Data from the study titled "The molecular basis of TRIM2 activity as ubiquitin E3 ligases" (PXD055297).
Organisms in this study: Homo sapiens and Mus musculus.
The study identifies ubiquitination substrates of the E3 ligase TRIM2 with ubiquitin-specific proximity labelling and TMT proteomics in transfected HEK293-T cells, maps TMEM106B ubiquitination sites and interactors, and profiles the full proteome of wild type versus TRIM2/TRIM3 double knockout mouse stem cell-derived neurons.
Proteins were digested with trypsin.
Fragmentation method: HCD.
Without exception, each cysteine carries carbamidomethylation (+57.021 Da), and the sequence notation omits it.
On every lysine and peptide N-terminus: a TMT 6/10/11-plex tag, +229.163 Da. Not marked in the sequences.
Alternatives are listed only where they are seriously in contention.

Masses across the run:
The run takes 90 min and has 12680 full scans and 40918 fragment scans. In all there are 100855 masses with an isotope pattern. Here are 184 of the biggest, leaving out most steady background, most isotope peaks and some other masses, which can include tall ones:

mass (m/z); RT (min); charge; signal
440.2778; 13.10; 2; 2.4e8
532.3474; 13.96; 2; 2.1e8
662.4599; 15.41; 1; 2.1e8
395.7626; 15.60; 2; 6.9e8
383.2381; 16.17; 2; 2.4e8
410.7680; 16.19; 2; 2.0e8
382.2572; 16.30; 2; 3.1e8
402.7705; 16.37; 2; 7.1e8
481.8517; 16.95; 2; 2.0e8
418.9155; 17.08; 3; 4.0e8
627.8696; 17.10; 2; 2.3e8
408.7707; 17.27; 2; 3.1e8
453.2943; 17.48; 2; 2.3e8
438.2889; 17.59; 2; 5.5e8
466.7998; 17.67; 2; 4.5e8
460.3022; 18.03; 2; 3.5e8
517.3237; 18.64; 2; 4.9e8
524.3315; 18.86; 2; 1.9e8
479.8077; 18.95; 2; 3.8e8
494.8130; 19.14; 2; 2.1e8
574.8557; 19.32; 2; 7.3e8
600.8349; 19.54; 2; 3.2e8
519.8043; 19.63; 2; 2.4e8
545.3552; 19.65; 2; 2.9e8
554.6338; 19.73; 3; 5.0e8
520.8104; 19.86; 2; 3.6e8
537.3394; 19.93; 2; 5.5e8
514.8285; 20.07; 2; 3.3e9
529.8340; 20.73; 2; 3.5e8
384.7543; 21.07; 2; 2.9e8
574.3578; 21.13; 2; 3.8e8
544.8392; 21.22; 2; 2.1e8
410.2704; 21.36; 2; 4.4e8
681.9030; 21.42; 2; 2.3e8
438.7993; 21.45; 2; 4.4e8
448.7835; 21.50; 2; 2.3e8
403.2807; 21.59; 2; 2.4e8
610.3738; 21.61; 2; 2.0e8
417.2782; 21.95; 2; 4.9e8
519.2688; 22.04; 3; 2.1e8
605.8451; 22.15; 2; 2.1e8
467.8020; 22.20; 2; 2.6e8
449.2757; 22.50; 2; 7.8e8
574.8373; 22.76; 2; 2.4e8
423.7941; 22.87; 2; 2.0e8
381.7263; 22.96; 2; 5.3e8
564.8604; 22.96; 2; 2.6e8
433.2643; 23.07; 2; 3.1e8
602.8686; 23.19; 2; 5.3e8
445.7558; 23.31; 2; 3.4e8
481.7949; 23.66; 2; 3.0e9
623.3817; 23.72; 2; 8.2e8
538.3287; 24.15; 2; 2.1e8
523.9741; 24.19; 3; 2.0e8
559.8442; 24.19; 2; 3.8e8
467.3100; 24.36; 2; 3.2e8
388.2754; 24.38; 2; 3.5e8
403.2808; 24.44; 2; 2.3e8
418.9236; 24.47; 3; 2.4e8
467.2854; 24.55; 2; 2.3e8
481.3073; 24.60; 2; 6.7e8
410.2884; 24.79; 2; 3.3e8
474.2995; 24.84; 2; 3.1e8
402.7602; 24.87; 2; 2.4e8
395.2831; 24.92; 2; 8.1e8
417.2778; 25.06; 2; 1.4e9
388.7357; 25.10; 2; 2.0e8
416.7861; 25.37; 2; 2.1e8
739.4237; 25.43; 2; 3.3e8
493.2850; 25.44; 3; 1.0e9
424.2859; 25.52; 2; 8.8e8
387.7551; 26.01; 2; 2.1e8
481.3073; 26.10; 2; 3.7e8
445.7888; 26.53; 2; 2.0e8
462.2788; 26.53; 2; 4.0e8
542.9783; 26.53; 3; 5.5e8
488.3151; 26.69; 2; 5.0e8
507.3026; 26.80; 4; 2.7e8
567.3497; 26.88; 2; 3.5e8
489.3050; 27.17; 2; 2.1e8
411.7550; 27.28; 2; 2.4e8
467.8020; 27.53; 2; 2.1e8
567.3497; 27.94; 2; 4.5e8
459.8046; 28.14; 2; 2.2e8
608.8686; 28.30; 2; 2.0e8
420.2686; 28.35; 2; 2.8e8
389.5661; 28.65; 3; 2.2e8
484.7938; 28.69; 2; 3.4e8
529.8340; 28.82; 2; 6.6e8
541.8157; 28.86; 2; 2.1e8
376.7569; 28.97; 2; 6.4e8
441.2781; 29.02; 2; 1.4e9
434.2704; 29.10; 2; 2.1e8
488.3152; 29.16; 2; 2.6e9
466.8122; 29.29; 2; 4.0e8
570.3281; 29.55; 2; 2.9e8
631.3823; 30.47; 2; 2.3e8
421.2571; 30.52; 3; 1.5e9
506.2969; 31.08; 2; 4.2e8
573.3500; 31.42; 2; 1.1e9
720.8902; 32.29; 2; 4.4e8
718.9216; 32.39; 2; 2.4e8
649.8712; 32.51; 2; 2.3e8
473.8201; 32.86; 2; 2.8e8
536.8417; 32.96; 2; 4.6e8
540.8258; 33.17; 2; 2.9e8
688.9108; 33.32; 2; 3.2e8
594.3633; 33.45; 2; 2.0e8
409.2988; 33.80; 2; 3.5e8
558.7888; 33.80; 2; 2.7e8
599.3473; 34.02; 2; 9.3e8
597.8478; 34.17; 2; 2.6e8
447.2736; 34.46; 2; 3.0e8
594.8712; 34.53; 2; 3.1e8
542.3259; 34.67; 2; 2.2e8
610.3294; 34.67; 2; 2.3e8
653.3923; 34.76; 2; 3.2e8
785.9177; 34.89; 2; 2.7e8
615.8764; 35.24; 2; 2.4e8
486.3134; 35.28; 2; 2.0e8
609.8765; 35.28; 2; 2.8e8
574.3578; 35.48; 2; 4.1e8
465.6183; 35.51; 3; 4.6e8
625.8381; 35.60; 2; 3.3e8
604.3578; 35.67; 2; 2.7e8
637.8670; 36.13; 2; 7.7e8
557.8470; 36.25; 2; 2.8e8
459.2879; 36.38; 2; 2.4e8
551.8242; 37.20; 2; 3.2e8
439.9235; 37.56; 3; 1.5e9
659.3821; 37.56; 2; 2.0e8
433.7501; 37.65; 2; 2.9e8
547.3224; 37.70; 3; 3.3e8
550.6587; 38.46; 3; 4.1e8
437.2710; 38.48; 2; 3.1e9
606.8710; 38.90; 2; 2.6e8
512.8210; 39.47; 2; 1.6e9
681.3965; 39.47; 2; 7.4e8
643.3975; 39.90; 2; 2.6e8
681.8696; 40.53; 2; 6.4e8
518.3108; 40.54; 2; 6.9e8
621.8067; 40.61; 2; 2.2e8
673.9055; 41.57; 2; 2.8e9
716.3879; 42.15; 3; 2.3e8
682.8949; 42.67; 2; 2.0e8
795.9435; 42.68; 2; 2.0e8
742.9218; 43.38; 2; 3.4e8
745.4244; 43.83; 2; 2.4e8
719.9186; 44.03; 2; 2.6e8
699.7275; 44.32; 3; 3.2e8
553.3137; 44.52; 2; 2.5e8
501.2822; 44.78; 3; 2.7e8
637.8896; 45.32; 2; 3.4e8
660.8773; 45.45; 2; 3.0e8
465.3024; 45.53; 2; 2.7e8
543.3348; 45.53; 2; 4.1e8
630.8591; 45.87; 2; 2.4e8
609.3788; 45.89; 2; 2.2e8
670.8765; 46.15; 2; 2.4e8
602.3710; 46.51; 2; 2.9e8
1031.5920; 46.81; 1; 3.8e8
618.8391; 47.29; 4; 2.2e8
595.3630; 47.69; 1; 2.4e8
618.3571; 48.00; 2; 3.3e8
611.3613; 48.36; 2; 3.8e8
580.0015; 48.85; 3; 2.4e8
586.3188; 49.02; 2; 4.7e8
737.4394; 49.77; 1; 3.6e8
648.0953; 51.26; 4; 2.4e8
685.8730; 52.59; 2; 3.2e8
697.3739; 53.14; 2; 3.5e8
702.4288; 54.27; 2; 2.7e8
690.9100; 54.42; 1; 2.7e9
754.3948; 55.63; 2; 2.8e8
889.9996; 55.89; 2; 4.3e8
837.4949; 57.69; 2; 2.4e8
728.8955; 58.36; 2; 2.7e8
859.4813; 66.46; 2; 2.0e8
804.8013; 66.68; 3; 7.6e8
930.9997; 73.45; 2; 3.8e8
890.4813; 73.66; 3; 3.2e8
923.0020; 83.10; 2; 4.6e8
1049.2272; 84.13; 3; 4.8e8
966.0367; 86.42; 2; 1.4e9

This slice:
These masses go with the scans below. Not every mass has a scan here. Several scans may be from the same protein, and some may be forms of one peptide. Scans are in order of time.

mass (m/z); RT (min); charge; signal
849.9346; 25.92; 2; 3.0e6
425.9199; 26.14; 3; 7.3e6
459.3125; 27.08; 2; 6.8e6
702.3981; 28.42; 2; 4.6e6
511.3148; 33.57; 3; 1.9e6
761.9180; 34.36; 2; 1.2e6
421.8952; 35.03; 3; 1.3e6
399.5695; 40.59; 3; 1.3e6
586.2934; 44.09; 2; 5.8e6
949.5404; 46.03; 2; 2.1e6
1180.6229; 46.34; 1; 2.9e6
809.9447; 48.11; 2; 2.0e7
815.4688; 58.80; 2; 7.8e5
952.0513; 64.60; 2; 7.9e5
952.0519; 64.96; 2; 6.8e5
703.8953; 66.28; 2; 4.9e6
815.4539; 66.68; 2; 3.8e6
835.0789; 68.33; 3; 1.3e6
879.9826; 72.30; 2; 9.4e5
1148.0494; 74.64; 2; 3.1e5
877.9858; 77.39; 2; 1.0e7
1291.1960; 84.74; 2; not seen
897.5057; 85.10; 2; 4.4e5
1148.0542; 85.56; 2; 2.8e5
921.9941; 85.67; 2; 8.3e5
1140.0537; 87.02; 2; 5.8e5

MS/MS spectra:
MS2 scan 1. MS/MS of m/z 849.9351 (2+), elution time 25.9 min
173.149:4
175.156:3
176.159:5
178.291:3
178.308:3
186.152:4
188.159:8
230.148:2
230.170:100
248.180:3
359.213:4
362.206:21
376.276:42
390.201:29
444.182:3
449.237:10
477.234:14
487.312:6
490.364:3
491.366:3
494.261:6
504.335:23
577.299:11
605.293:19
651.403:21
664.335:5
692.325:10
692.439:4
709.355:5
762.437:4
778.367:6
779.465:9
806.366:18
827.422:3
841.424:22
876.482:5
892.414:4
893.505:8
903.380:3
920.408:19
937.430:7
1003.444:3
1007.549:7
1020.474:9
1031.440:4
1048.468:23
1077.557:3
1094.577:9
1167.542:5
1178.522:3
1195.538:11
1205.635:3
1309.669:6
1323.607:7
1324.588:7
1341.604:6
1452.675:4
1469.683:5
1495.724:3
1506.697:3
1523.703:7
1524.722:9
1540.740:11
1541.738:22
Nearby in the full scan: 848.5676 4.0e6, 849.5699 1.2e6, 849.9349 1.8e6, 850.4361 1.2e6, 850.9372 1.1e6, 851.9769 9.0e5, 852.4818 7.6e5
What each peak is: 376.28 -> y1 +K, 504.34 -> y2 +Q, 651.40 -> y3 +F, 779.47 -> y4 +Q, 893.51 -> y5 +N, 1007.55 -> y6 +N, 1094.58 -> y7 +S, 1309.67 -> y9 +SQ, 390.20 -> b1 +C, 477.23 -> b2 +S, 605.29 -> b3 +Q, 692.33 -> b4 +S, 806.37 -> b5 +N, 920.41 -> b6 +N, 1048.47 -> b7 +Q, 1195.54 -> b8 +F, 1323.61 -> b9 +Q, 487.31 -> y2-NH3, 762.44 -> y4-NH3, 876.48 -> y5-NH3, 1077.56 -> y7-NH3, 903.38 -> b6-NH3, 1031.44 -> b7-NH3, 362.21 -> a1, 449.24 -> a2, 577.30 -> a3, 778.37 -> a5, 892.41 -> a6, 1020.47 -> a7, 1167.54 -> a8, 841.42 -> parent-NH3++, 444.18 -> internal QSNN, 230.17 -> cleaved tag
Top candidate: CSQSNNQFQK (confidence 99%)
Source protein: Active breakpoint cluster region-related protein (Abr, Q5SSL4)

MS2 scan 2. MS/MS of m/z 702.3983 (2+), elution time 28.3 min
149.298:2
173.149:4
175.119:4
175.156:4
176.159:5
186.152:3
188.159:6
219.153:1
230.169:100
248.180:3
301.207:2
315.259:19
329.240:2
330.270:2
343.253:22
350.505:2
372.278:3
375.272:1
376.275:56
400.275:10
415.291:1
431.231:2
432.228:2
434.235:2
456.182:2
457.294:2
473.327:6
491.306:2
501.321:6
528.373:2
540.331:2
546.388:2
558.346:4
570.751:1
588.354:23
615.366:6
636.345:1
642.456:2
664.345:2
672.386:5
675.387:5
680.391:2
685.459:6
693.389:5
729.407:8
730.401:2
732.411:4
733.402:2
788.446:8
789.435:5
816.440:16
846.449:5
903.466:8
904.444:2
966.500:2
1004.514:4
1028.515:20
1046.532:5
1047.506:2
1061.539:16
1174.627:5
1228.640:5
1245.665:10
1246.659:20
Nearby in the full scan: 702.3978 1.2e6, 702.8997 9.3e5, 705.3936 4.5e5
What each peak is: 376.28 -> y1 +K, 491.31 -> y2 +D, 588.35 -> y3 +P, 675.39 -> y4 +S, 732.41 -> y5 +G, 789.44 -> y6 +G, 846.45 -> y7 +G, 903.47 -> y8 +G, 1004.51 -> y9 +T, 1061.54 -> y10 +G, 343.25 -> b1 +L, 400.28 -> b2 +G, 501.32 -> b3 +T, 558.35 -> b4 +G, 615.37 -> b5 +G, 672.39 -> b6 +G, 729.41 -> b7 +G, 816.44 -> b8 +S, 1028.52 -> b10 +PD, 540.33 -> b4-H2O, 315.26 -> a1, 372.28 -> a2, 473.33 -> a3, 788.45 -> a8, 693.39 -> parent-H2O++, 230.17 -> cleaved tag
Top candidate: LGTGGGGSPDK (confidence 99%)
Source protein: E3 ubiquitin-protein ligase CHIP (Stub1, Q9WUD1)

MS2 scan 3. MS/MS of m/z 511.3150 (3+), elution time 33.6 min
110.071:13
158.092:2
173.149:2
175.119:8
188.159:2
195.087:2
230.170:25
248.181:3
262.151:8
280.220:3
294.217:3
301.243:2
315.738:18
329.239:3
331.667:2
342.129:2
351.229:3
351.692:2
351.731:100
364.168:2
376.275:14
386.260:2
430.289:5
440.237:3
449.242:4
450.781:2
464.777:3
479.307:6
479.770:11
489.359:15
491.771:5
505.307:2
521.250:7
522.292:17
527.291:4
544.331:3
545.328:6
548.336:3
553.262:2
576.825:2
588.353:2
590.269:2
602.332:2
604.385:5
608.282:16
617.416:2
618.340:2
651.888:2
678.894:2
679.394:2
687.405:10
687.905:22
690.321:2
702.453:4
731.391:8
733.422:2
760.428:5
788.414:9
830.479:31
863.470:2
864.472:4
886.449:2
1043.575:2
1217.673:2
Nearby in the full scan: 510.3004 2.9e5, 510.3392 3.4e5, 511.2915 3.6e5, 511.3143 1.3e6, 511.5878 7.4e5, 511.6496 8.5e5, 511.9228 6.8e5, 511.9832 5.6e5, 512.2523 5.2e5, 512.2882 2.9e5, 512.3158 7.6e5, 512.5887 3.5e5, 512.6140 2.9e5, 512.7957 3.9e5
What each peak is: 376.28 -> y1 +K, 489.36 -> y2 +I, 604.39 -> y3 +D, 733.42 -> y4 +E, 830.48 -> y5 +P, 294.22 -> b1++ +K, 702.45 -> b2 +D, 351.73 -> b2++, 464.78 -> b4++ +PE, 1043.58 -> b5 +D, 522.29 -> b5++, 505.31 -> parent-H2O+++, 342.13 -> internal DPE, 230.17 -> cleaved tag
Top candidate: KDPEDIK (confidence 99%)
Source protein: Sorting nexin-15 (Snx15, Q91WE1)
Further peaks fit a co-eluting peptide: VTWDGHSGSMAR, 3+, precursor 511.59. Ions: 175.12 -> y1, 430.29 -> b2, 521.25 -> y5, 608.28 -> y6, 731.39 -> b4, 788.41 -> b5

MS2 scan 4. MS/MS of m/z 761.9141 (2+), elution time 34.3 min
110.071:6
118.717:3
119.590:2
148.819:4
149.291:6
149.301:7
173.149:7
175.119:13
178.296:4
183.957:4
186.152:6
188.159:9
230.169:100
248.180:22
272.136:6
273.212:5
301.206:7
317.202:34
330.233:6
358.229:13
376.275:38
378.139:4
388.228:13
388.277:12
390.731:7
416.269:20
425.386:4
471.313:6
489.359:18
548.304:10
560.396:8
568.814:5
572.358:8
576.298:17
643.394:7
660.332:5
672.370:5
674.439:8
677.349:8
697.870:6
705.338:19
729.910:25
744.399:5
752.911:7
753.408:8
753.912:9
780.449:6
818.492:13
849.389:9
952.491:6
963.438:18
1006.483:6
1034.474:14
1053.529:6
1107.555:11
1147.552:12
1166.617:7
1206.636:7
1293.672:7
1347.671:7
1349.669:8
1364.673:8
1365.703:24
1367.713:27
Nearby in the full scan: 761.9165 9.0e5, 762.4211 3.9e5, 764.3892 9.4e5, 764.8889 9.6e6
What each peak is: 376.28 -> y1 +K, 489.36 -> y2 +L, 560.40 -> y3 +A, 674.44 -> y4 +N, 818.49 -> y6 +GS, 1107.56 -> y8 +CE, 1206.64 -> y9 +V, 317.20 -> b1 +S, 416.27 -> b2 +V, 576.30 -> b3 +C, 705.34 -> b4 +E, 849.39 -> b6 +GS, 963.44 -> b7 +N, 1034.47 -> b8 +A, 1147.55 -> b9 +L, 388.28 -> a2, 548.30 -> a3, 677.35 -> a4, 1006.48 -> a8, 752.91 -> parent-H2O++, 753.41 -> parent-NH3++, 230.17 -> cleaved tag, 753.91 -> parent-NH3++ 13C
Top candidate: SVCEGSNALK (confidence 90%)
Source protein: Leukemia inhibitory factor receptor (Lifr, P42703)
Further peaks fit a co-eluting peptide: QLTAHLQDVNR, 2+, precursor 762.42. Ions: 175.12 -> y1, 388.23 -> y3, 471.31 -> b2, 572.36 -> b3, 643.39 -> b4, 744.40 -> y6, 952.49 -> y8, 1166.62 -> y10

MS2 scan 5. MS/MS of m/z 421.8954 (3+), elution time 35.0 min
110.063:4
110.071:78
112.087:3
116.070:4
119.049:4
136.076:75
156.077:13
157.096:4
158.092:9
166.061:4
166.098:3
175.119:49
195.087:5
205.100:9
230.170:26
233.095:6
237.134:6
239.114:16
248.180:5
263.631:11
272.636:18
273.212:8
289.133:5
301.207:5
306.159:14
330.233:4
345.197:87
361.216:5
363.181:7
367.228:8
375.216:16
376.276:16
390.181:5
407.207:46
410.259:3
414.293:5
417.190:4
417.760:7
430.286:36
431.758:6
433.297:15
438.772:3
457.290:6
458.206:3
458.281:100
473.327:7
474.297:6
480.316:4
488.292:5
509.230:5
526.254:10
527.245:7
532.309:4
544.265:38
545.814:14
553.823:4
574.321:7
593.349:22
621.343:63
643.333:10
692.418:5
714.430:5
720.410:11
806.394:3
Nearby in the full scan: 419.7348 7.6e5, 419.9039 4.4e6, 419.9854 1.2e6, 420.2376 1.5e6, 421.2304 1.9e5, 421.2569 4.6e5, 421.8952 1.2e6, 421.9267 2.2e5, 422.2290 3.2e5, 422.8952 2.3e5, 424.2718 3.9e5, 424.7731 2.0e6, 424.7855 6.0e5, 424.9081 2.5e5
What each peak is: 175.12 -> y1 +R, 306.16 -> y2 +M, 407.21 -> y3 +T, 544.27 -> y4 +H, 272.64 -> y4++, 643.33 -> y5 +V, 806.39 -> y6 +Y, 345.20 -> b1 +D, 458.28 -> b2 +L, 621.34 -> b3 +Y, 720.41 -> b4 +V, 158.09 -> y1-NH3, 289.13 -> y2-NH3, 390.18 -> y3-NH3, 526.25 -> y4-H2O, 263.63 -> y4-H2O++, 430.29 -> a2, 593.35 -> a3, 692.42 -> a4, 205.10 -> internal TM-CO, 233.10 -> internal TM, 237.13 -> internal VH, 239.11 -> internal HT, 110.07 -> imm H, 112.09 -> imm R-NH3, 136.08 -> imm Y, 230.17 -> cleaved tag
Top candidate: DLYVHTMR (confidence 99%)
Source protein: Integrator complex subunit 8 (Ints8, Q80V86)

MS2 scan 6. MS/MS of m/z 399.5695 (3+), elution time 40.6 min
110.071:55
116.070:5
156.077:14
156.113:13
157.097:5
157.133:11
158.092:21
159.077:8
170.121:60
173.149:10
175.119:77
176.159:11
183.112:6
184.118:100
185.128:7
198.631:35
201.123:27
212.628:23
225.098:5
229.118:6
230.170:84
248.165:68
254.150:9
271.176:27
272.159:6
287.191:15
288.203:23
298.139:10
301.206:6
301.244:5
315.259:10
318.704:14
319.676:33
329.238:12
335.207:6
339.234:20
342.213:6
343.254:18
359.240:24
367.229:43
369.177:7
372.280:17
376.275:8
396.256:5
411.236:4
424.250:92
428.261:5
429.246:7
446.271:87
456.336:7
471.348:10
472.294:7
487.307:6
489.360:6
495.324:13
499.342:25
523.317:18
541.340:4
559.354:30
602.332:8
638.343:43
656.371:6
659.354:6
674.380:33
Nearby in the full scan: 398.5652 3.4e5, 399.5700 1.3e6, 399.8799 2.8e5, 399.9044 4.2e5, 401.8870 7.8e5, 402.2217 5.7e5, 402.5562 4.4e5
What each peak is: 175.12 -> y1 +R, 288.20 -> y2 +L, 359.24 -> y3 +A, 446.27 -> y4 +S, 559.35 -> y5 +L, 674.38 -> y6 +D, 367.23 -> b1 +H, 184.12 -> b1++, 424.25 -> b2 +G, 212.63 -> b2++, 523.32 -> b3 +V, 638.34 -> b4 +D, 319.68 -> b4++, 158.09 -> y1-NH3, 271.18 -> y2-NH3, 342.21 -> y3-NH3, 428.26 -> y4-H2O, 429.25 -> y4-NH3, 541.34 -> y5-H2O, 656.37 -> y6-H2O, 339.23 -> a1, 396.26 -> a2, 495.32 -> a3, 157.10 -> internal GV, 157.13 -> internal AL-CO, 159.08 -> internal SA, 183.11 -> internal LS-H2O, 185.13 -> internal AL, 201.12 -> internal LS, 229.12 -> internal DL, 254.15 -> internal LSA-H2O, 272.16 -> internal LSA, 110.07 -> imm H, 230.17 -> cleaved tag
Top candidate: HGVDLSALR (confidence 99%)
Source protein: Histone-arginine methyltransferase CARM1 (Carm1, Q9WVG6)

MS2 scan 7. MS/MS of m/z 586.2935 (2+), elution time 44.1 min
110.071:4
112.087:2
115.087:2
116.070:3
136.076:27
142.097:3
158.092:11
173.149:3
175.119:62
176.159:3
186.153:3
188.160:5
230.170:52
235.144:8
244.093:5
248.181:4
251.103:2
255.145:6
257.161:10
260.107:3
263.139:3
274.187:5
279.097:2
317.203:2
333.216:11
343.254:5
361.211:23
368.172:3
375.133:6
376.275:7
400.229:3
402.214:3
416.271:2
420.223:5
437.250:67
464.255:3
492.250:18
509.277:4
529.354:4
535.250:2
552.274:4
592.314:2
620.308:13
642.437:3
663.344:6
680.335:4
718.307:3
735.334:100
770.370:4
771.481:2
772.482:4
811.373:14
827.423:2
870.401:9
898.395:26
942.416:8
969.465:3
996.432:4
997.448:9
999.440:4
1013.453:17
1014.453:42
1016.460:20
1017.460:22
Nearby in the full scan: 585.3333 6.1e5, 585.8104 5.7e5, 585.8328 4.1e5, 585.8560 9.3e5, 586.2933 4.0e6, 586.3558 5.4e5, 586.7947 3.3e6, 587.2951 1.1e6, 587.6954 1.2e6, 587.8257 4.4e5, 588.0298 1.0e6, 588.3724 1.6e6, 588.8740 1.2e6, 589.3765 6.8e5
What each peak is: 175.12 -> y1 +R, 274.19 -> y2 +V, 437.25 -> y3 +Y, 552.27 -> y4 +D, 680.34 -> y5 +Q, 811.37 -> y6 +M, 361.21 -> b1 +M, 492.25 -> b2 +M, 620.31 -> b3 +Q, 735.33 -> b4 +D, 898.40 -> b5 +Y, 158.09 -> y1-NH3, 257.16 -> y2-NH3, 420.22 -> y3-NH3, 535.25 -> y4-NH3, 718.31 -> b4-NH3, 333.22 -> a1, 464.26 -> a2, 592.31 -> a3, 870.40 -> a5, 235.14 -> internal YV-CO, 244.09 -> internal QD, 251.10 -> internal DY-CO, 260.11 -> internal MQ, 263.14 -> internal YV, 279.10 -> internal DY, 375.13 -> internal MQD, 112.09 -> imm R-NH3, 136.08 -> imm Y, 230.17 -> cleaved tag
Top candidate: MMQDYVR (confidence 99%)
Source protein: Histone-arginine methyltransferase CARM1 (Carm1, Q9WVG6)

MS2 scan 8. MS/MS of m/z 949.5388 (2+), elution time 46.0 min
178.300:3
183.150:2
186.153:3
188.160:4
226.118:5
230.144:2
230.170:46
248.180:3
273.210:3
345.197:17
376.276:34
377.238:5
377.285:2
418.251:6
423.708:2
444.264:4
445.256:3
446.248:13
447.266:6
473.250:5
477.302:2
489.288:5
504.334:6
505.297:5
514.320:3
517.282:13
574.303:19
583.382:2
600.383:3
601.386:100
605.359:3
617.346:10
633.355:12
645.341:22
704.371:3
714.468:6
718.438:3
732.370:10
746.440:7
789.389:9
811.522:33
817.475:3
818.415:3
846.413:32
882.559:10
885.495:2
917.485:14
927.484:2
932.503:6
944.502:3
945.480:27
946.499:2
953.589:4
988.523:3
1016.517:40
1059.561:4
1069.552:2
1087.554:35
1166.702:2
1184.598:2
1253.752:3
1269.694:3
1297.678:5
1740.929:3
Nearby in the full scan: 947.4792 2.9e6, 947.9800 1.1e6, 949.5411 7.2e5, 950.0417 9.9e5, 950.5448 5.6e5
What each peak is: 376.28 -> y1 +K, 504.33 -> y2 +Q, 601.39 -> y3 +P, 714.47 -> y4 +L, 811.52 -> y5 +P, 882.56 -> y6 +A, 953.59 -> y7 +A, 1166.70 -> y10 +GGV, 1253.75 -> y11 +S, 345.20 -> b1 +D, 446.25 -> b2 +T, 517.28 -> b3 +A, 574.30 -> b4 +G, 645.34 -> b5 +A, 732.37 -> b6 +S, 789.39 -> b7 +G, 846.41 -> b8 +G, 945.48 -> b9 +V, 1016.52 -> b10 +A, 1087.55 -> b11 +A, 1184.60 -> b12 +P, 1297.68 -> b13 +L, 927.48 -> b9-H2O, 1069.55 -> b11-H2O, 418.25 -> a2, 489.29 -> a3, 617.35 -> a5, 704.37 -> a6, 818.42 -> a8, 917.49 -> a9, 988.52 -> a10, 1059.56 -> a11, 1269.69 -> a13, 226.12 -> internal PQ, 230.17 -> cleaved tag
Top candidate: DTAGASGGVAAPLPQK (confidence 99%)
Source protein: Low-density lipoprotein receptor-related protein 12 (Lrp12, Q8BUJ9)

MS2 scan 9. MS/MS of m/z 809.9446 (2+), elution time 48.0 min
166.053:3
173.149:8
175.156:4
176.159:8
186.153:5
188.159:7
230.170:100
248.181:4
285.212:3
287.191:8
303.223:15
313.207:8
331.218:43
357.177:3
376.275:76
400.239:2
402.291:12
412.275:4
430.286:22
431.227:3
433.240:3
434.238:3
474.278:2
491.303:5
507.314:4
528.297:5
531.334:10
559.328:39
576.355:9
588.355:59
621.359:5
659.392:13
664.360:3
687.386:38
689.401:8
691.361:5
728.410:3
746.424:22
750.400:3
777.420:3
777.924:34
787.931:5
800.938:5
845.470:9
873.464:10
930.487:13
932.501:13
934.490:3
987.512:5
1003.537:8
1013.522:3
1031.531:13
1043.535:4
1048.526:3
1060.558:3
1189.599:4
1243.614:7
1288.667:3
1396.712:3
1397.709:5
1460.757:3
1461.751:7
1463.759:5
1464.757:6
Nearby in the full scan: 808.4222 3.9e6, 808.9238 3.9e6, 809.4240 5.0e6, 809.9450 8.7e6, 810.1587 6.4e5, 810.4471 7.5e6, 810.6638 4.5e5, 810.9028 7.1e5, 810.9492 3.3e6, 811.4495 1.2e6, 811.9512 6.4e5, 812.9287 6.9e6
What each peak is: 376.28 -> y1 +K, 491.30 -> y2 +D, 588.36 -> y3 +P, 689.40 -> y4 +T, 746.42 -> y5 +G, 932.50 -> y6 +W, 1060.56 -> y7 +Q, 1189.60 -> y8 +E, 1288.67 -> y9 +V, 331.22 -> b1 +T, 430.29 -> b2 +V, 559.33 -> b3 +E, 687.39 -> b4 +Q, 873.46 -> b5 +W, 930.49 -> b6 +G, 1031.53 -> b7 +T, 1243.61 -> b9 +PD, 474.28 -> y2-NH3, 728.41 -> y5-H2O, 1043.54 -> y7-NH3, 412.28 -> b2-H2O, 1013.52 -> b7-H2O, 303.22 -> a1, 402.29 -> a2, 531.33 -> a3, 659.39 -> a4, 845.47 -> a5, 1003.54 -> a7, 800.94 -> parent-H2O++, 357.18 -> internal VEQ, 230.17 -> cleaved tag
Top candidate: TVEQWGTPDK (confidence 99%)
Source protein: E3 ubiquitin-protein ligase NEDD4 (Nedd4, P46935)

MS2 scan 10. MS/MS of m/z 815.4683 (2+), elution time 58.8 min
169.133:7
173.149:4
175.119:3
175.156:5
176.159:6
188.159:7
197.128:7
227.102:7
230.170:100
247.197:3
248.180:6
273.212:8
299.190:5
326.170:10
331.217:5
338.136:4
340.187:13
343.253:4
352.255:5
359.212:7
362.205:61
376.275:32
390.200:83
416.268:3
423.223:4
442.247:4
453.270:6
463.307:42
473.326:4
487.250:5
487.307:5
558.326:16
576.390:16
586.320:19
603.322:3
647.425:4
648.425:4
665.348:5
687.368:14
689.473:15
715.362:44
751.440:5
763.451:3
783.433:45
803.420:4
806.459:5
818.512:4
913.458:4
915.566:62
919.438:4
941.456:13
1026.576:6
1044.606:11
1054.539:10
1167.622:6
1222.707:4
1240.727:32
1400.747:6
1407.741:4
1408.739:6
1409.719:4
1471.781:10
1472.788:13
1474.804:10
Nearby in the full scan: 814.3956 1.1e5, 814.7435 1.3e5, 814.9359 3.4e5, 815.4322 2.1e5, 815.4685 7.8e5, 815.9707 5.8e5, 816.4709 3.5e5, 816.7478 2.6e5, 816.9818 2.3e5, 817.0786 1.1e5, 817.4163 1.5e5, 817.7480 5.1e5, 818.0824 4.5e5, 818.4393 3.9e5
What each peak is: 376.28 -> y1 +K, 463.31 -> y2 +S, 576.39 -> y3 +I, 689.47 -> y4 +L, 818.51 -> y5 +E, 915.57 -> y6 +P, 1044.61 -> y7 +E, 1240.73 -> y9 +PV, 390.20 -> b1 +C, 487.25 -> b2 +P, 586.32 -> b3 +V, 715.36 -> b4 +E, 941.46 -> b6 +PE, 1054.54 -> b7 +L, 1167.62 -> b8 +I, 1222.71 -> y9-H2O, 362.21 -> a1, 558.33 -> a3, 687.37 -> a4, 913.46 -> a6, 806.46 -> parent-H2O++, 169.13 -> internal PV-CO, 197.13 -> internal PV, 227.10 -> internal EP, 326.17 -> internal PVE, 340.19 -> internal PEL, 423.22 -> internal PVEP, 453.27 -> internal PELI, 665.35 -> internal PVEPEL, 230.17 -> cleaved tag
Top candidate: CPVEPELISK (confidence 99%)
Source protein: Integrator complex subunit 1 (Ints1, Q6P4S8)

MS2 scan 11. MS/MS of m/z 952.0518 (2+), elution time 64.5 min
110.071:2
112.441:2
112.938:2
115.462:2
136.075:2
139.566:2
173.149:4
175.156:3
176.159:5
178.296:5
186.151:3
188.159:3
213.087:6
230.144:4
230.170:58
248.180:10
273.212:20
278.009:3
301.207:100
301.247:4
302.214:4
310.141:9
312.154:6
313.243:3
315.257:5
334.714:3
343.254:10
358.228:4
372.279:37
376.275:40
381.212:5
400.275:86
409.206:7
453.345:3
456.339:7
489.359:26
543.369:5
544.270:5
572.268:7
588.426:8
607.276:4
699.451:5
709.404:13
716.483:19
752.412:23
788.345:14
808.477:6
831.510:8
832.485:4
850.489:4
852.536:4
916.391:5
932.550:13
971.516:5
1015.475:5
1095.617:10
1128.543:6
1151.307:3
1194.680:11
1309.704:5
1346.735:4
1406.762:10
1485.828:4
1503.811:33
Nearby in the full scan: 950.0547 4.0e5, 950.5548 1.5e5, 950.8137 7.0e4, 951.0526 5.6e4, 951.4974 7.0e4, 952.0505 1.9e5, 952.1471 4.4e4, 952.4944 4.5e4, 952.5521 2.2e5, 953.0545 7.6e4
What each peak is: 376.28 -> y1 +K, 489.36 -> y2 +I, 588.43 -> y3 +V, 716.48 -> y4 +Q, 831.51 -> y5 +D, 932.55 -> y6 +T, 1095.62 -> y7 +Y, 1194.68 -> y8 +V, 1309.70 -> y9 +D, 1406.76 -> y10 +P, 1503.81 -> y11 +P, 752.41 -> y11++, 301.21 -> b1 +A, 400.28 -> b2 +V, 709.40 -> b5 +PPD, 808.48 -> b6 +V, 971.52 -> b7 +Y, 699.45 -> y4-NH3, 1485.83 -> y11-H2O, 273.21 -> a1, 372.28 -> a2, 213.09 -> internal PD, 310.14 -> internal PPD, 312.15 -> internal PDV, 409.21 -> internal VPPD, 572.27 -> internal PPDVY, 136.08 -> imm Y, 230.17 -> cleaved tag
Top candidate: AVPPDVYTDQVIK (confidence 99%)
Source protein: Integrator complex subunit 8 (Ints8, Q80V86)

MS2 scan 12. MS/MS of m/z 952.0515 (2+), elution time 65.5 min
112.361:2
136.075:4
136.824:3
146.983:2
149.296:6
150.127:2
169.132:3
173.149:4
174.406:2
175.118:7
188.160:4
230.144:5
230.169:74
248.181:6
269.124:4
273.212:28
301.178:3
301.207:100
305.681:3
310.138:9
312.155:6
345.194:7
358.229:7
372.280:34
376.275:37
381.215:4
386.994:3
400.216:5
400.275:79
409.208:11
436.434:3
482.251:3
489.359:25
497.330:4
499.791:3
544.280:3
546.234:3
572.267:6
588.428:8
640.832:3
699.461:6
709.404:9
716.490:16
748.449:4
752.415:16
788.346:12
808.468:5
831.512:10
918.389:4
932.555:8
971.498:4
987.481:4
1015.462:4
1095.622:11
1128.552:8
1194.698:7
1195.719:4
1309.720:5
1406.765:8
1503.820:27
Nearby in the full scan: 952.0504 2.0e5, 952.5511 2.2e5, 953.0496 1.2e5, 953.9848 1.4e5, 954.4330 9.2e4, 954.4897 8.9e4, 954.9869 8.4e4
The same precursor as scan 11. Shared peaks include scan 11's y5, y6, y7, y8, y9, y10, y11 and y11++.
What each peak is: 376.28 -> y1 +K, 489.36 -> y2 +I, 588.43 -> y3 +V, 716.49 -> y4 +Q, 831.51 -> y5 +D, 932.56 -> y6 +T, 1095.62 -> y7 +Y, 1194.70 -> y8 +V, 1309.72 -> y9 +D, 1406.77 -> y10 +P, 1503.82 -> y11 +P, 752.42 -> y11++, 301.21 -> b1 +A, 400.28 -> b2 +V, 497.33 -> b3 +P, 709.40 -> b5 +PD, 808.47 -> b6 +V, 699.46 -> y4-NH3, 273.21 -> a1, 372.28 -> a2, 310.14 -> internal PPD, 312.16 -> internal PDV, 409.21 -> internal VPPD, 572.27 -> internal PPDVY, 136.08 -> imm Y, 230.17 -> cleaved tag
Top candidate: AVPPDVYTDQVIK (confidence 99%)
Source protein: Integrator complex subunit 8 (Ints8, Q80V86)

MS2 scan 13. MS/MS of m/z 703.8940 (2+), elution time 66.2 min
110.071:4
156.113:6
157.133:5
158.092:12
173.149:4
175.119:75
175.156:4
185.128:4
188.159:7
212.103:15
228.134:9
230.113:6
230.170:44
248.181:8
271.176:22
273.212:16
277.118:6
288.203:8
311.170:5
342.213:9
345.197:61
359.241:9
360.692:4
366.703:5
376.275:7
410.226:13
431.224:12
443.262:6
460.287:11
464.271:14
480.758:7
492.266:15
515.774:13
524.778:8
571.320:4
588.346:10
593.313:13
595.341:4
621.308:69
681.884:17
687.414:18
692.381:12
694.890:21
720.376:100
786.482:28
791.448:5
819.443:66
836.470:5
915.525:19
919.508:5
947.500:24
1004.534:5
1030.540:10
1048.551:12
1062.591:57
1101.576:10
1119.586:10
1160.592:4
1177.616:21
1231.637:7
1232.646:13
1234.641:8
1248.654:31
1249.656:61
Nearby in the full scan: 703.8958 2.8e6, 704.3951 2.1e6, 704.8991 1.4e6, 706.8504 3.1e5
What each peak is: 175.12 -> y1 +R, 288.20 -> y2 +L, 359.24 -> y3 +A, 460.29 -> y4 +T, 588.35 -> y5 +Q, 687.41 -> y6 +V, 786.48 -> y7 +V, 915.53 -> y8 +E, 1062.59 -> y9 +F, 345.20 -> b1 +D, 492.27 -> b2 +F, 621.31 -> b3 +E, 720.38 -> b4 +V, 819.44 -> b5 +V, 947.50 -> b6 +Q, 1048.55 -> b7 +T, 1119.59 -> b8 +A, 158.09 -> y1-NH3, 271.18 -> y2-NH3, 342.21 -> y3-NH3, 443.26 -> y4-NH3, 571.32 -> y5-NH3, 1030.54 -> b7-H2O, 1101.58 -> b8-H2O, 464.27 -> a2, 593.31 -> a3, 692.38 -> a4, 791.45 -> a5, 919.51 -> a6, 694.89 -> parent-H2O++, 157.13 -> internal AL-CO, 185.13 -> internal AL, 212.10 -> internal QT-H2O, 228.13 -> internal VQ, 230.11 -> internal QT, 277.12 -> internal FE, 230.17 -> cleaved tag
Top candidate: DFEVVQTALR (confidence 99%)
Source protein: Integrator complex subunit 1 (Ints1, Q6P4S8)

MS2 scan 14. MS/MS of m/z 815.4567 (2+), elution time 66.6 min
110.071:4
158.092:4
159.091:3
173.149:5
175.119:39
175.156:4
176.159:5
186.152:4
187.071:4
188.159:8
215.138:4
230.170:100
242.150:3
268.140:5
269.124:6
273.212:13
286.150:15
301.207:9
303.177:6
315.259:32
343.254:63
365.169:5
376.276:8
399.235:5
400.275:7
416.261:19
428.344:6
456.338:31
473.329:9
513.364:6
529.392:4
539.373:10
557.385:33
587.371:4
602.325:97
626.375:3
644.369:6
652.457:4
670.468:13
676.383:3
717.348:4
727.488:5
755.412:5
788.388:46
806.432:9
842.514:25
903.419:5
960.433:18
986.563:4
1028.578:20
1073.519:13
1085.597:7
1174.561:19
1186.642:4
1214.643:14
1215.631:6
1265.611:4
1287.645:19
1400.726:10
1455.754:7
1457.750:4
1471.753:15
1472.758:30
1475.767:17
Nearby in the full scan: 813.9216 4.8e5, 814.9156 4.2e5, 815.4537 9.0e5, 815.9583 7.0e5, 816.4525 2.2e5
What each peak is: 175.12 -> y1 +R, 303.18 -> y2 +Q, 416.26 -> y3 +I, 602.33 -> y5 +GE, 717.35 -> y6 +N(deam), 788.39 -> y7 +A, 903.42 -> y8 +D, 960.43 -> y9 +G, 1073.52 -> y10 +I, 1174.56 -> y11 +T, 1287.65 -> y12 +L, 343.25 -> b1 +L, 456.34 -> b2 +L, 557.39 -> b3 +T, 670.47 -> b4 +I, 727.49 -> b5 +G, 842.51 -> b6 +D, 1028.58 -> b8 +AN(deam), 1085.60 -> b9 +G, 1214.64 -> b10 +E, 158.09 -> y1-NH3, 286.15 -> y2-NH3, 399.24 -> y3-NH3, 539.37 -> b3-H2O, 652.46 -> b4-H2O, 315.26 -> a1, 428.34 -> a2, 529.39 -> a3, 1186.64 -> a10, 187.07 -> internal DA, 215.14 -> internal LT, 242.15 -> internal IQ, 230.17 -> cleaved tag
Top candidate: LLTIGDAN(deam)GEIQR (confidence 99%)
Source protein: Histone-arginine methyltransferase CARM1 (Carm1, Q9WVG6)

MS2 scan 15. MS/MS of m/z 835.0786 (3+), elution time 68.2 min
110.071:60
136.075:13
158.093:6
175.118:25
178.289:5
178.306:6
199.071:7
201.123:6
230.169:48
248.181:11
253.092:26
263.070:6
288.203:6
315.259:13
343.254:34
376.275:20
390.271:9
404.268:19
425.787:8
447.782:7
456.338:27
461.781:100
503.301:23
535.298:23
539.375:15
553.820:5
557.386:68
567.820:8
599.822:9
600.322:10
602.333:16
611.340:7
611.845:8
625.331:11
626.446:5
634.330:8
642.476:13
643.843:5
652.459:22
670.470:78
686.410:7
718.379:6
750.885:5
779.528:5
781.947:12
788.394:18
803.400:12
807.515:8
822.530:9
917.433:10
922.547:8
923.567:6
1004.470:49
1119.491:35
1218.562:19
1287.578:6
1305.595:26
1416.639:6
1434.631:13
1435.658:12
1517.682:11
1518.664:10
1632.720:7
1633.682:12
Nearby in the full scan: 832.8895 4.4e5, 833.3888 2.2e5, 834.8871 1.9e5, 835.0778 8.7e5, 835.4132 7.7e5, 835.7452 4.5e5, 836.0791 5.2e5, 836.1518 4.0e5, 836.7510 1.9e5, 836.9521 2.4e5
What each peak is: 175.12 -> y1 +R, 288.20 -> y2 +L, 625.33 -> y5 +YSS, 788.39 -> y6 +Y, 917.43 -> y7 +E, 1004.47 -> y8 +S, 1119.49 -> y9 +D, 1218.56 -> y10 +V, 1305.60 -> y11 +S, 1434.63 -> y12 +E, 343.25 -> b1 +L, 456.34 -> b2 +I, 557.39 -> b3 +T, 670.47 -> b4 +L, 404.27 -> b5++ +H, 922.55 -> b6 +D, 461.78 -> b6++, 535.30 -> b7++ +M(ox), 599.82 -> b8++ +E, 158.09 -> y1-NH3, 1287.58 -> y11-H2O, 1416.64 -> y12-H2O, 1517.68 -> y13-CH4SO, 539.38 -> b3-H2O, 652.46 -> b4-H2O, 634.33 -> b9-H2O++, 315.26 -> a1, 642.48 -> a4, 201.12 -> internal SL, 253.09 -> internal HD, 263.07 -> internal DM(ox), 110.07 -> imm H, 136.08 -> imm Y, 230.17 -> cleaved tag, 600.32 -> b8++ 13C
Top candidate: LITLHDM(ox)ESVDSEYYSSLR (confidence 99%)
Source protein: E3 ubiquitin-protein ligase NEDD4 (Nedd4, P46935)

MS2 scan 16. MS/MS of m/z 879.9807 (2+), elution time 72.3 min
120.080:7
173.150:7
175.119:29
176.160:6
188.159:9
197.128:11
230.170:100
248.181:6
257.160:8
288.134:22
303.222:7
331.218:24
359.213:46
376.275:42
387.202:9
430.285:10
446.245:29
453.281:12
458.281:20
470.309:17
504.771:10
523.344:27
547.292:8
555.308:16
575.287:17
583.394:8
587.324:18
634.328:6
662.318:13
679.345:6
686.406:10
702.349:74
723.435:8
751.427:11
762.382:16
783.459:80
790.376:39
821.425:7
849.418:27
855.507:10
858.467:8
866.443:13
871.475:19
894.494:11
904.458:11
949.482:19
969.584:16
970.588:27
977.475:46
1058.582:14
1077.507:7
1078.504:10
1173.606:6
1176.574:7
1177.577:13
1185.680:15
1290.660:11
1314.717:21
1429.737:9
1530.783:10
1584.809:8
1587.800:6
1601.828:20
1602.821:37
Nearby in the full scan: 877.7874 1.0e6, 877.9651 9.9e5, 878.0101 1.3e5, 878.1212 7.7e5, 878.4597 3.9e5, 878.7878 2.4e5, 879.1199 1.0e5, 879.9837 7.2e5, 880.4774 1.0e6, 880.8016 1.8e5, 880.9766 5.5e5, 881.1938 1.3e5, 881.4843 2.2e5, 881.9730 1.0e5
What each peak is: 175.12 -> y1 +R, 470.31 -> y4 +PVV, 583.39 -> y5 +L, 969.58 -> y8 +PW(kyn)V, 331.22 -> b1 +T, 446.25 -> b2 +D, 575.29 -> b3 +E, 662.32 -> b4 +S, 790.38 -> b5 +Q, 1077.51 -> b7 +PW(kyn), 1176.57 -> b8 +V, 257.16 -> y2-NH3, 453.28 -> y4-NH3, 855.51 -> y7-NH3, 303.22 -> a1, 547.29 -> a3, 634.33 -> a4, 762.38 -> a5, 871.48 -> parent-NH3++, 387.20 -> internal PW(kyn)V, 230.17 -> cleaved tag
Top candidate: TDESQPW(kyn)VLPVVR (confidence 90%)
Source protein: Aspartate aminotransferase, cytoplasmic (Got1, P05201)

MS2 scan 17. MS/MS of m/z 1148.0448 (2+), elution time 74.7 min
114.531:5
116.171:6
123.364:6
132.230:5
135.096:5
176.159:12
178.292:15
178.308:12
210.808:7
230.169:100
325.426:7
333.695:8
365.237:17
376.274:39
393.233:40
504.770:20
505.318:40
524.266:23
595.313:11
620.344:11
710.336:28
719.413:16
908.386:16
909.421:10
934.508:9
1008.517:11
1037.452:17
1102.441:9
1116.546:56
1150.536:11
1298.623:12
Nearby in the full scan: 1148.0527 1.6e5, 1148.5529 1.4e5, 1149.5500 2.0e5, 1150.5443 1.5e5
What each peak is: 376.27 -> y1 +K, 505.32 -> y2 +E, 620.34 -> y3 +D, 719.41 -> y4 +V, 934.51 -> y6 +SQ, 393.23 -> b1 +Y, 595.31 -> b3 +MA, 710.34 -> b4 +D, 365.24 -> a1, 230.17 -> cleaved tag
Top candidate: YMADM(ox)DELFSQVDEK (confidence 99%)
Source protein: E3 ubiquitin-protein ligase CHIP (Stub1, Q9WUD1)

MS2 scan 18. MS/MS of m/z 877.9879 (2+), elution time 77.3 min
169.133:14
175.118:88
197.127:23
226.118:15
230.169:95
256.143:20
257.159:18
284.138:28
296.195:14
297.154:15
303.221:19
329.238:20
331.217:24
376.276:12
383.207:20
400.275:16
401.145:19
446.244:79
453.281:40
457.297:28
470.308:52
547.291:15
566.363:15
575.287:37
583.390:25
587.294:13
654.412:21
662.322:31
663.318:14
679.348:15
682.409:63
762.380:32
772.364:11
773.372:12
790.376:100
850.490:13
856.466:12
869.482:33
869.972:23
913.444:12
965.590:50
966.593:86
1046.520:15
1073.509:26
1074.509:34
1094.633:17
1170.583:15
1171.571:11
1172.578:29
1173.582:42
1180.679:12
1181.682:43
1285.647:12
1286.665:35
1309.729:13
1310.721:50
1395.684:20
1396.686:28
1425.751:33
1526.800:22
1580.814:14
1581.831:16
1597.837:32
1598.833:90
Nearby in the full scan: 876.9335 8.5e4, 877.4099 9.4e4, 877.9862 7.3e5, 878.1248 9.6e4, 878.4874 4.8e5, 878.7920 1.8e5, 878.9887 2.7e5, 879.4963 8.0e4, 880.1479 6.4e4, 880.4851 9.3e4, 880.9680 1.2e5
Relative to scan 16, the neutral mass is about 3.99 Da lighter. Recurring here: scan 16's b1, b2, b3, b4, b5, y1, y4 and y5. Moved by the same mass: scan 16's b7 to 1073.51, b8 to 1172.58, y8 to 965.59.
What each peak is: 175.12 -> y1 +R, 470.31 -> y4 +PVV, 583.39 -> y5 +L, 965.59 -> y8 +PWV, 1180.68 -> y10 +SQ, 1309.73 -> y11 +E, 331.22 -> b1 +T, 446.24 -> b2 +D, 575.29 -> b3 +E, 662.32 -> b4 +S, 790.38 -> b5 +Q, 1073.51 -> b7 +PW, 1172.58 -> b8 +V, 257.16 -> y2-NH3, 453.28 -> y4-NH3, 566.36 -> y5-NH3, 772.36 -> b5-H2O, 303.22 -> a1, 547.29 -> a3, 762.38 -> a5, 296.20 -> internal PVV, 383.21 -> internal PWV, 230.17 -> cleaved tag, 1074.51 -> b7 13C, 1173.58 -> b8 13C
Top candidate: TDESQPWVLPVVR (confidence 99%)
Source protein: Aspartate aminotransferase, cytoplasmic (Got1, P05201)

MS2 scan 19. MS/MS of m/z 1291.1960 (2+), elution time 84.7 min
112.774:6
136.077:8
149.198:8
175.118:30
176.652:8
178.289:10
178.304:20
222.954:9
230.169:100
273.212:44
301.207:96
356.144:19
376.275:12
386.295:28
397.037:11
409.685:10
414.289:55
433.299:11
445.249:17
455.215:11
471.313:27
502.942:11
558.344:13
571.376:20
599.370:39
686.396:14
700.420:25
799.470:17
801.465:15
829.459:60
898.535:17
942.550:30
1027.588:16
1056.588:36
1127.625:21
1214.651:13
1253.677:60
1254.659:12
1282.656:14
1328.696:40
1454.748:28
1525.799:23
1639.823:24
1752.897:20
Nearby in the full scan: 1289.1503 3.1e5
What each peak is: 175.12 -> y1 +R, 445.25 -> y4 +AAQ, 558.34 -> y5 +L, 686.40 -> y6 +Q, 799.47 -> y7 +L, 898.54 -> y8 +V, 1027.59 -> y9 +E, 1253.68 -> y11 +PE, 1454.75 -> y13 +SN, 1525.80 -> y14 +A, 1639.82 -> y15 +N, 1752.90 -> y16 +L, 301.21 -> b1 +A, 414.29 -> b2 +I, 471.31 -> b3 +G, 599.37 -> b4 +Q, 700.42 -> b5 +T, 829.46 -> b6 +E, 942.55 -> b7 +L, 1056.59 -> b8 +N, 1127.63 -> b9 +A, 1214.65 -> b10 +S, 1328.70 -> b11 +N, 273.21 -> a1, 386.30 -> a2, 571.38 -> a4, 801.47 -> a6, 1282.66 -> parent-NH3++, 356.14 -> internal PEE, 455.22 -> internal PEEV, 230.17 -> cleaved tag
Top candidate: AIGQTELNASNPEEVLQLAAQR (confidence 99%)
Source protein: Integrator complex subunit 8 (Ints8, Q80V86)

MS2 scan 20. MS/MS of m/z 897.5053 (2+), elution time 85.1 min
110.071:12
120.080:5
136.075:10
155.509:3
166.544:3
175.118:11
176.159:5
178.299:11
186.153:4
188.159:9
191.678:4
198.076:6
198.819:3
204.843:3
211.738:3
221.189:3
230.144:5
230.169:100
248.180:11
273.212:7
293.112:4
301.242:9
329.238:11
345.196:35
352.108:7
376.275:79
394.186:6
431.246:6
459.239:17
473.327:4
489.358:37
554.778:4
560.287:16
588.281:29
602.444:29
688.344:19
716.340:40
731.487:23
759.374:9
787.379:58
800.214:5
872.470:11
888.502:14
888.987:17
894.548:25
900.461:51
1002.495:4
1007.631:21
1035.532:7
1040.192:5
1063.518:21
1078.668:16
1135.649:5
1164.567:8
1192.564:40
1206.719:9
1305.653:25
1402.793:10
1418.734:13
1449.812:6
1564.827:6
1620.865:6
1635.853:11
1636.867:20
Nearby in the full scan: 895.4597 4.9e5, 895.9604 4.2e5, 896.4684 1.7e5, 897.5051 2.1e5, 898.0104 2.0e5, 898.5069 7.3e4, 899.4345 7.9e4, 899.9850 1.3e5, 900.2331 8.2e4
What each peak is: 376.28 -> y1 +K, 489.36 -> y2 +L, 602.44 -> y3 +L, 731.49 -> y4 +E, 894.55 -> y5 +Y, 1007.63 -> y6 +L, 1078.67 -> y7 +A, 1206.72 -> y8 +Q, 1449.81 -> y10 +NE, 345.20 -> b1 +D, 459.24 -> b2 +N, 588.28 -> b3 +E, 716.34 -> b4 +Q, 787.38 -> b5 +A, 900.46 -> b6 +L, 1063.52 -> b7 +Y, 1192.56 -> b8 +E, 1305.65 -> b9 +L, 1418.73 -> b10 +L, 431.25 -> a2, 560.29 -> a3, 688.34 -> a4, 872.47 -> a6, 1035.53 -> a7, 1164.57 -> a8, 888.50 -> parent-H2O++, 888.99 -> parent-NH3++, 293.11 -> internal YE, 136.08 -> imm Y, 230.17 -> cleaved tag
Top candidate: DNEQALYELLK (confidence 99%)
Source protein: Mesoderm induction early response protein 3 (Mier3, Q3UHF3)

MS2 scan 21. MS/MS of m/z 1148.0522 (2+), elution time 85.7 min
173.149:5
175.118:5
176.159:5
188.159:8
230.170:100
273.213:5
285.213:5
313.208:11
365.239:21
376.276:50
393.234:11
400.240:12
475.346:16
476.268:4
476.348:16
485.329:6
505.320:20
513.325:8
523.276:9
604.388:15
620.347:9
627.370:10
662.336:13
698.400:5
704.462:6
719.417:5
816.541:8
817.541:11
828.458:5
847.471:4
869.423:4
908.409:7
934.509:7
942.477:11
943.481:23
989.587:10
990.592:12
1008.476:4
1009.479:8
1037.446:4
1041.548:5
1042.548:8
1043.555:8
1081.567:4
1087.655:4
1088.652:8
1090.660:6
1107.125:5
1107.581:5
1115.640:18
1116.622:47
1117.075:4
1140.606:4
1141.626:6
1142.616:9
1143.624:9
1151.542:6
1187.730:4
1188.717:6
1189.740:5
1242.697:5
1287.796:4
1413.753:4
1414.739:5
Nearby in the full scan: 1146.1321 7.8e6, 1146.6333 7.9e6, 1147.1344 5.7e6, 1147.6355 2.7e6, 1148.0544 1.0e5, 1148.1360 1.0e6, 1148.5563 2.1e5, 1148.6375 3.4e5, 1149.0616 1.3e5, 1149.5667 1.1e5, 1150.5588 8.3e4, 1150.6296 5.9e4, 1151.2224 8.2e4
The same precursor as scan 17, but 11 min later. Recurring here: that scan's b1, y1, y2, y3, y4 and y6.
What each peak is: 376.28 -> y1 +K, 505.32 -> y2 +E, 620.35 -> y3 +D, 719.42 -> y4 +V, 847.47 -> y5 +Q, 934.51 -> y6 +S, 1081.57 -> y7 +F, 393.23 -> b1 +Y, 908.41 -> b6-CH4SO, 1037.45 -> b7-CH4SO, 365.24 -> a1, 230.17 -> cleaved tag
Top candidate: YMADM(ox)DELFSQVDEK (confidence 65%) or YM(ox)ADMDELFSQVDEK (confidence 35%)
Source protein: E3 ubiquitin-protein ligase CHIP (Stub1, Q9WUD1)

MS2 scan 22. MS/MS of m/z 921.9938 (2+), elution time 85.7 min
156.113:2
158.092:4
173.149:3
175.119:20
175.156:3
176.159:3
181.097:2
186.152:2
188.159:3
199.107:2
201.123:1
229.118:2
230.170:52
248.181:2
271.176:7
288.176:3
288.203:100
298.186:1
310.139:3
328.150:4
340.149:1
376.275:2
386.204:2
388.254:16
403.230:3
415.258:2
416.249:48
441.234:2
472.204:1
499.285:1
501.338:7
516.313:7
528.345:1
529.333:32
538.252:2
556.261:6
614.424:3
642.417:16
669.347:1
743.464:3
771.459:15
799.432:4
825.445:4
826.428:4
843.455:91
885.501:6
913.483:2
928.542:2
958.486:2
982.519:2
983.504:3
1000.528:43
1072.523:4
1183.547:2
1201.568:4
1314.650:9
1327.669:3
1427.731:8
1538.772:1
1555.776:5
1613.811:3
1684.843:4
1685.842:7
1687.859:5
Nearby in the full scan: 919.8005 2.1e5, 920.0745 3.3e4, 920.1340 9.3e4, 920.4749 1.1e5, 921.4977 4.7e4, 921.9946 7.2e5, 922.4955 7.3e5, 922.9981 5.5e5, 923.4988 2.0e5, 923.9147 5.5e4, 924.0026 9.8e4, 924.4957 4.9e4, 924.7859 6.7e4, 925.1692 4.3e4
What each peak is: 175.12 -> y1 +R, 288.20 -> y2 +L, 403.23 -> y3 +D, 516.31 -> y4 +L, 843.46 -> y7 +PTE, 958.49 -> y8 +D, 1072.52 -> y9 +N, 1201.57 -> y10 +E, 1314.65 -> y11 +L, 1427.73 -> y12 +I, 416.25 -> b1 +W, 529.33 -> b2 +I, 642.42 -> b3 +L, 771.46 -> b4 +E, 885.50 -> b5 +N, 1000.53 -> b6 +D, 1327.67 -> b9 +PTE, 1555.78 -> b11 +LD, 158.09 -> y1-NH3, 271.18 -> y2-NH3, 386.20 -> y3-NH3, 499.29 -> y4-NH3, 825.45 -> y7-H2O, 826.43 -> y7-NH3, 1183.55 -> y10-H2O, 982.52 -> b6-H2O, 983.50 -> b6-NH3, 388.25 -> a1, 501.34 -> a2, 614.42 -> a3, 743.46 -> a4, 913.48 -> parent-NH3++, 181.10 -> internal PT-H2O, 199.11 -> internal PT, 201.12 -> internal LD-CO, 229.12 -> internal LD, 310.14 -> internal PTE-H2O, 328.15 -> internal PTE, 441.23 -> internal PTEL, 472.20 -> internal LEND, 556.26 -> internal PTELD, 669.35 -> internal PTELDL, 230.17 -> cleaved tag
Top candidate: WILENDPTELDLR (confidence 99%)
Source protein: E3 ubiquitin-protein ligase NEDD4 (Nedd4, P46935)

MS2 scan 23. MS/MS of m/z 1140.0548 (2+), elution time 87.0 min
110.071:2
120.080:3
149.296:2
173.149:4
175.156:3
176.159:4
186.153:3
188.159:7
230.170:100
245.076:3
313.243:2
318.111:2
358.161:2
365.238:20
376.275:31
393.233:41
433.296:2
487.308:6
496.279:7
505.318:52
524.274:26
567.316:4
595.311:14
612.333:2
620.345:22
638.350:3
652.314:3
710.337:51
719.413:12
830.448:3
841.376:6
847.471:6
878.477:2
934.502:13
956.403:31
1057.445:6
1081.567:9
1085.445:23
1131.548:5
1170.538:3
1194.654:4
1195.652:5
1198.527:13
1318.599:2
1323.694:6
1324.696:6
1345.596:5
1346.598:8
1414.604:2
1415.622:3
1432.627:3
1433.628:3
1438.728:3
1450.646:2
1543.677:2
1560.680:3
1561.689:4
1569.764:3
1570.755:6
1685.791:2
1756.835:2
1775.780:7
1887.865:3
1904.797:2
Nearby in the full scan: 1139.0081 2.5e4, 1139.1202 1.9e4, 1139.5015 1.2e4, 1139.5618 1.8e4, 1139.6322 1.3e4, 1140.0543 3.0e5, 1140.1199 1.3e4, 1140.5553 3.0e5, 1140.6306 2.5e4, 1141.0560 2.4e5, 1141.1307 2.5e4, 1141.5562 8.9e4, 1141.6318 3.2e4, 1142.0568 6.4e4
Against scan 17, the neutral mass is about 15.98 Da lighter. Shared peaks include that scan's b1, b3, b4, y1, y2, y3, y4 and y6.
What each peak is: 376.28 -> y1 +K, 505.32 -> y2 +E, 620.35 -> y3 +D, 719.41 -> y4 +V, 847.47 -> y5 +Q, 934.50 -> y6 +S, 1081.57 -> y7 +F, 1194.65 -> y8 +L, 1323.69 -> y9 +E, 1438.73 -> y10 +D, 1569.76 -> y11 +M, 393.23 -> b1 +Y, 524.27 -> b2 +M, 595.31 -> b3 +A, 710.34 -> b4 +D, 841.38 -> b5 +M, 956.40 -> b6 +D, 1085.45 -> b7 +E, 1198.53 -> b8 +L, 1345.60 -> b9 +F, 1432.63 -> b10 +S, 1560.68 -> b11 +Q, 487.31 -> y2-H2O, 830.45 -> y5-NH3, 365.24 -> a1, 496.28 -> a2, 567.32 -> a3, 1057.45 -> a7, 1170.54 -> a8, 245.08 -> internal DE, 318.11 -> internal MAD, 358.16 -> internal DEL, 120.08 -> imm F, 230.17 -> cleaved tag, 1195.65 -> y8 13C, 1324.70 -> y9 13C, 1346.60 -> b9 13C, 1433.63 -> b10 13C, 1561.69 -> b11 13C
Top candidate: YMADMDELFSQVDEK (confidence 99%)
Source protein: E3 ubiquitin-protein ligase CHIP (Stub1, Q9WUD1)

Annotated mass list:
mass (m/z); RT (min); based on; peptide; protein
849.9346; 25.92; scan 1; CSQSNNQFQK; Abr
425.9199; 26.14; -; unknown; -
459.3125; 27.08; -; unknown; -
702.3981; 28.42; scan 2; LGTGGGGSPDK; Stub1
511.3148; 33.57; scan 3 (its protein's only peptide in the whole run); KDPEDIK; Snx15 (rests on one peptide)
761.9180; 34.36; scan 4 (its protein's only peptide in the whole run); SVCEGSNALK; Lifr (rests on one peptide)
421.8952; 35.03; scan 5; DLYVHTMR; Ints8
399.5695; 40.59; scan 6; HGVDLSALR; Carm1
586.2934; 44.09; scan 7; MMQDYVR; Carm1
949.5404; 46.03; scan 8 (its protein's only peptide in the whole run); DTAGASGGVAAPLPQK; Lrp12 (rests on one peptide)
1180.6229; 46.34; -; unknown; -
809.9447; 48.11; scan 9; TVEQWGTPDK; Nedd4
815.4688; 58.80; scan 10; CPVEPELISK; Ints1
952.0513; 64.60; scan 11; AVPPDVYTDQVIK; Ints8
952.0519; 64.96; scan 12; AVPPDVYTDQVIK; Ints8
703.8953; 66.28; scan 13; DFEVVQTALR; Ints1
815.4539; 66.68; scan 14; LLTIGDAN(deam)GEIQR; Carm1
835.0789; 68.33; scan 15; LITLHDM(ox)ESVDSEYYSSLR; Nedd4
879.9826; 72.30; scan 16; TDESQPW(kyn)VLPVVR; Got1
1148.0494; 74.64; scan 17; YMADM(ox)DELFSQVDEK; Stub1
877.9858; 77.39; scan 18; TDESQPWVLPVVR; Got1
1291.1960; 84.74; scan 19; AIGQTELNASNPEEVLQLAAQR; Ints8
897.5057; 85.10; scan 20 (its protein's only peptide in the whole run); DNEQALYELLK; Mier3 (rests on one peptide)
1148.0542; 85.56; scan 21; YMADM(ox)DELFSQVDEK (site uncertain); Stub1
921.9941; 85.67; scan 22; WILENDPTELDLR; Nedd4
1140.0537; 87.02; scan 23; YMADMDELFSQVDEK; Stub1

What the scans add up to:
- Scans 2, 17, 21 and 23: 2 peptides of E3 ubiquitin-protein ligase CHIP (Stub1, Q9WUD1). These scans cover residues 13-23 and 208-222 of its 304 residues.
- Scans 5, 11, 12 and 19: 3 peptides of Integrator complex subunit 8 (Ints8, Q80V86). These scans cover residues 211-218, 870-882 and 960-981 of its 995 residues.
- Scans 6, 7 and 14: 3 peptides of Histone-arginine methyltransferase CARM1 (Carm1, Q9WVG6). These scans cover residues 38-50, 163-169 and 320-328 of its 608 residues.
- Scans 9, 15 and 22: 3 peptides of E3 ubiquitin-protein ligase NEDD4 (Nedd4, P46935). These scans cover residues 655-686 and 838-847 of its 887 residues.
- Scans 10 and 13: 2 peptides of Integrator complex subunit 1 (Ints1, Q6P4S8). These scans cover residues 1536-1545 and 2138-2147 of its 2195 residues.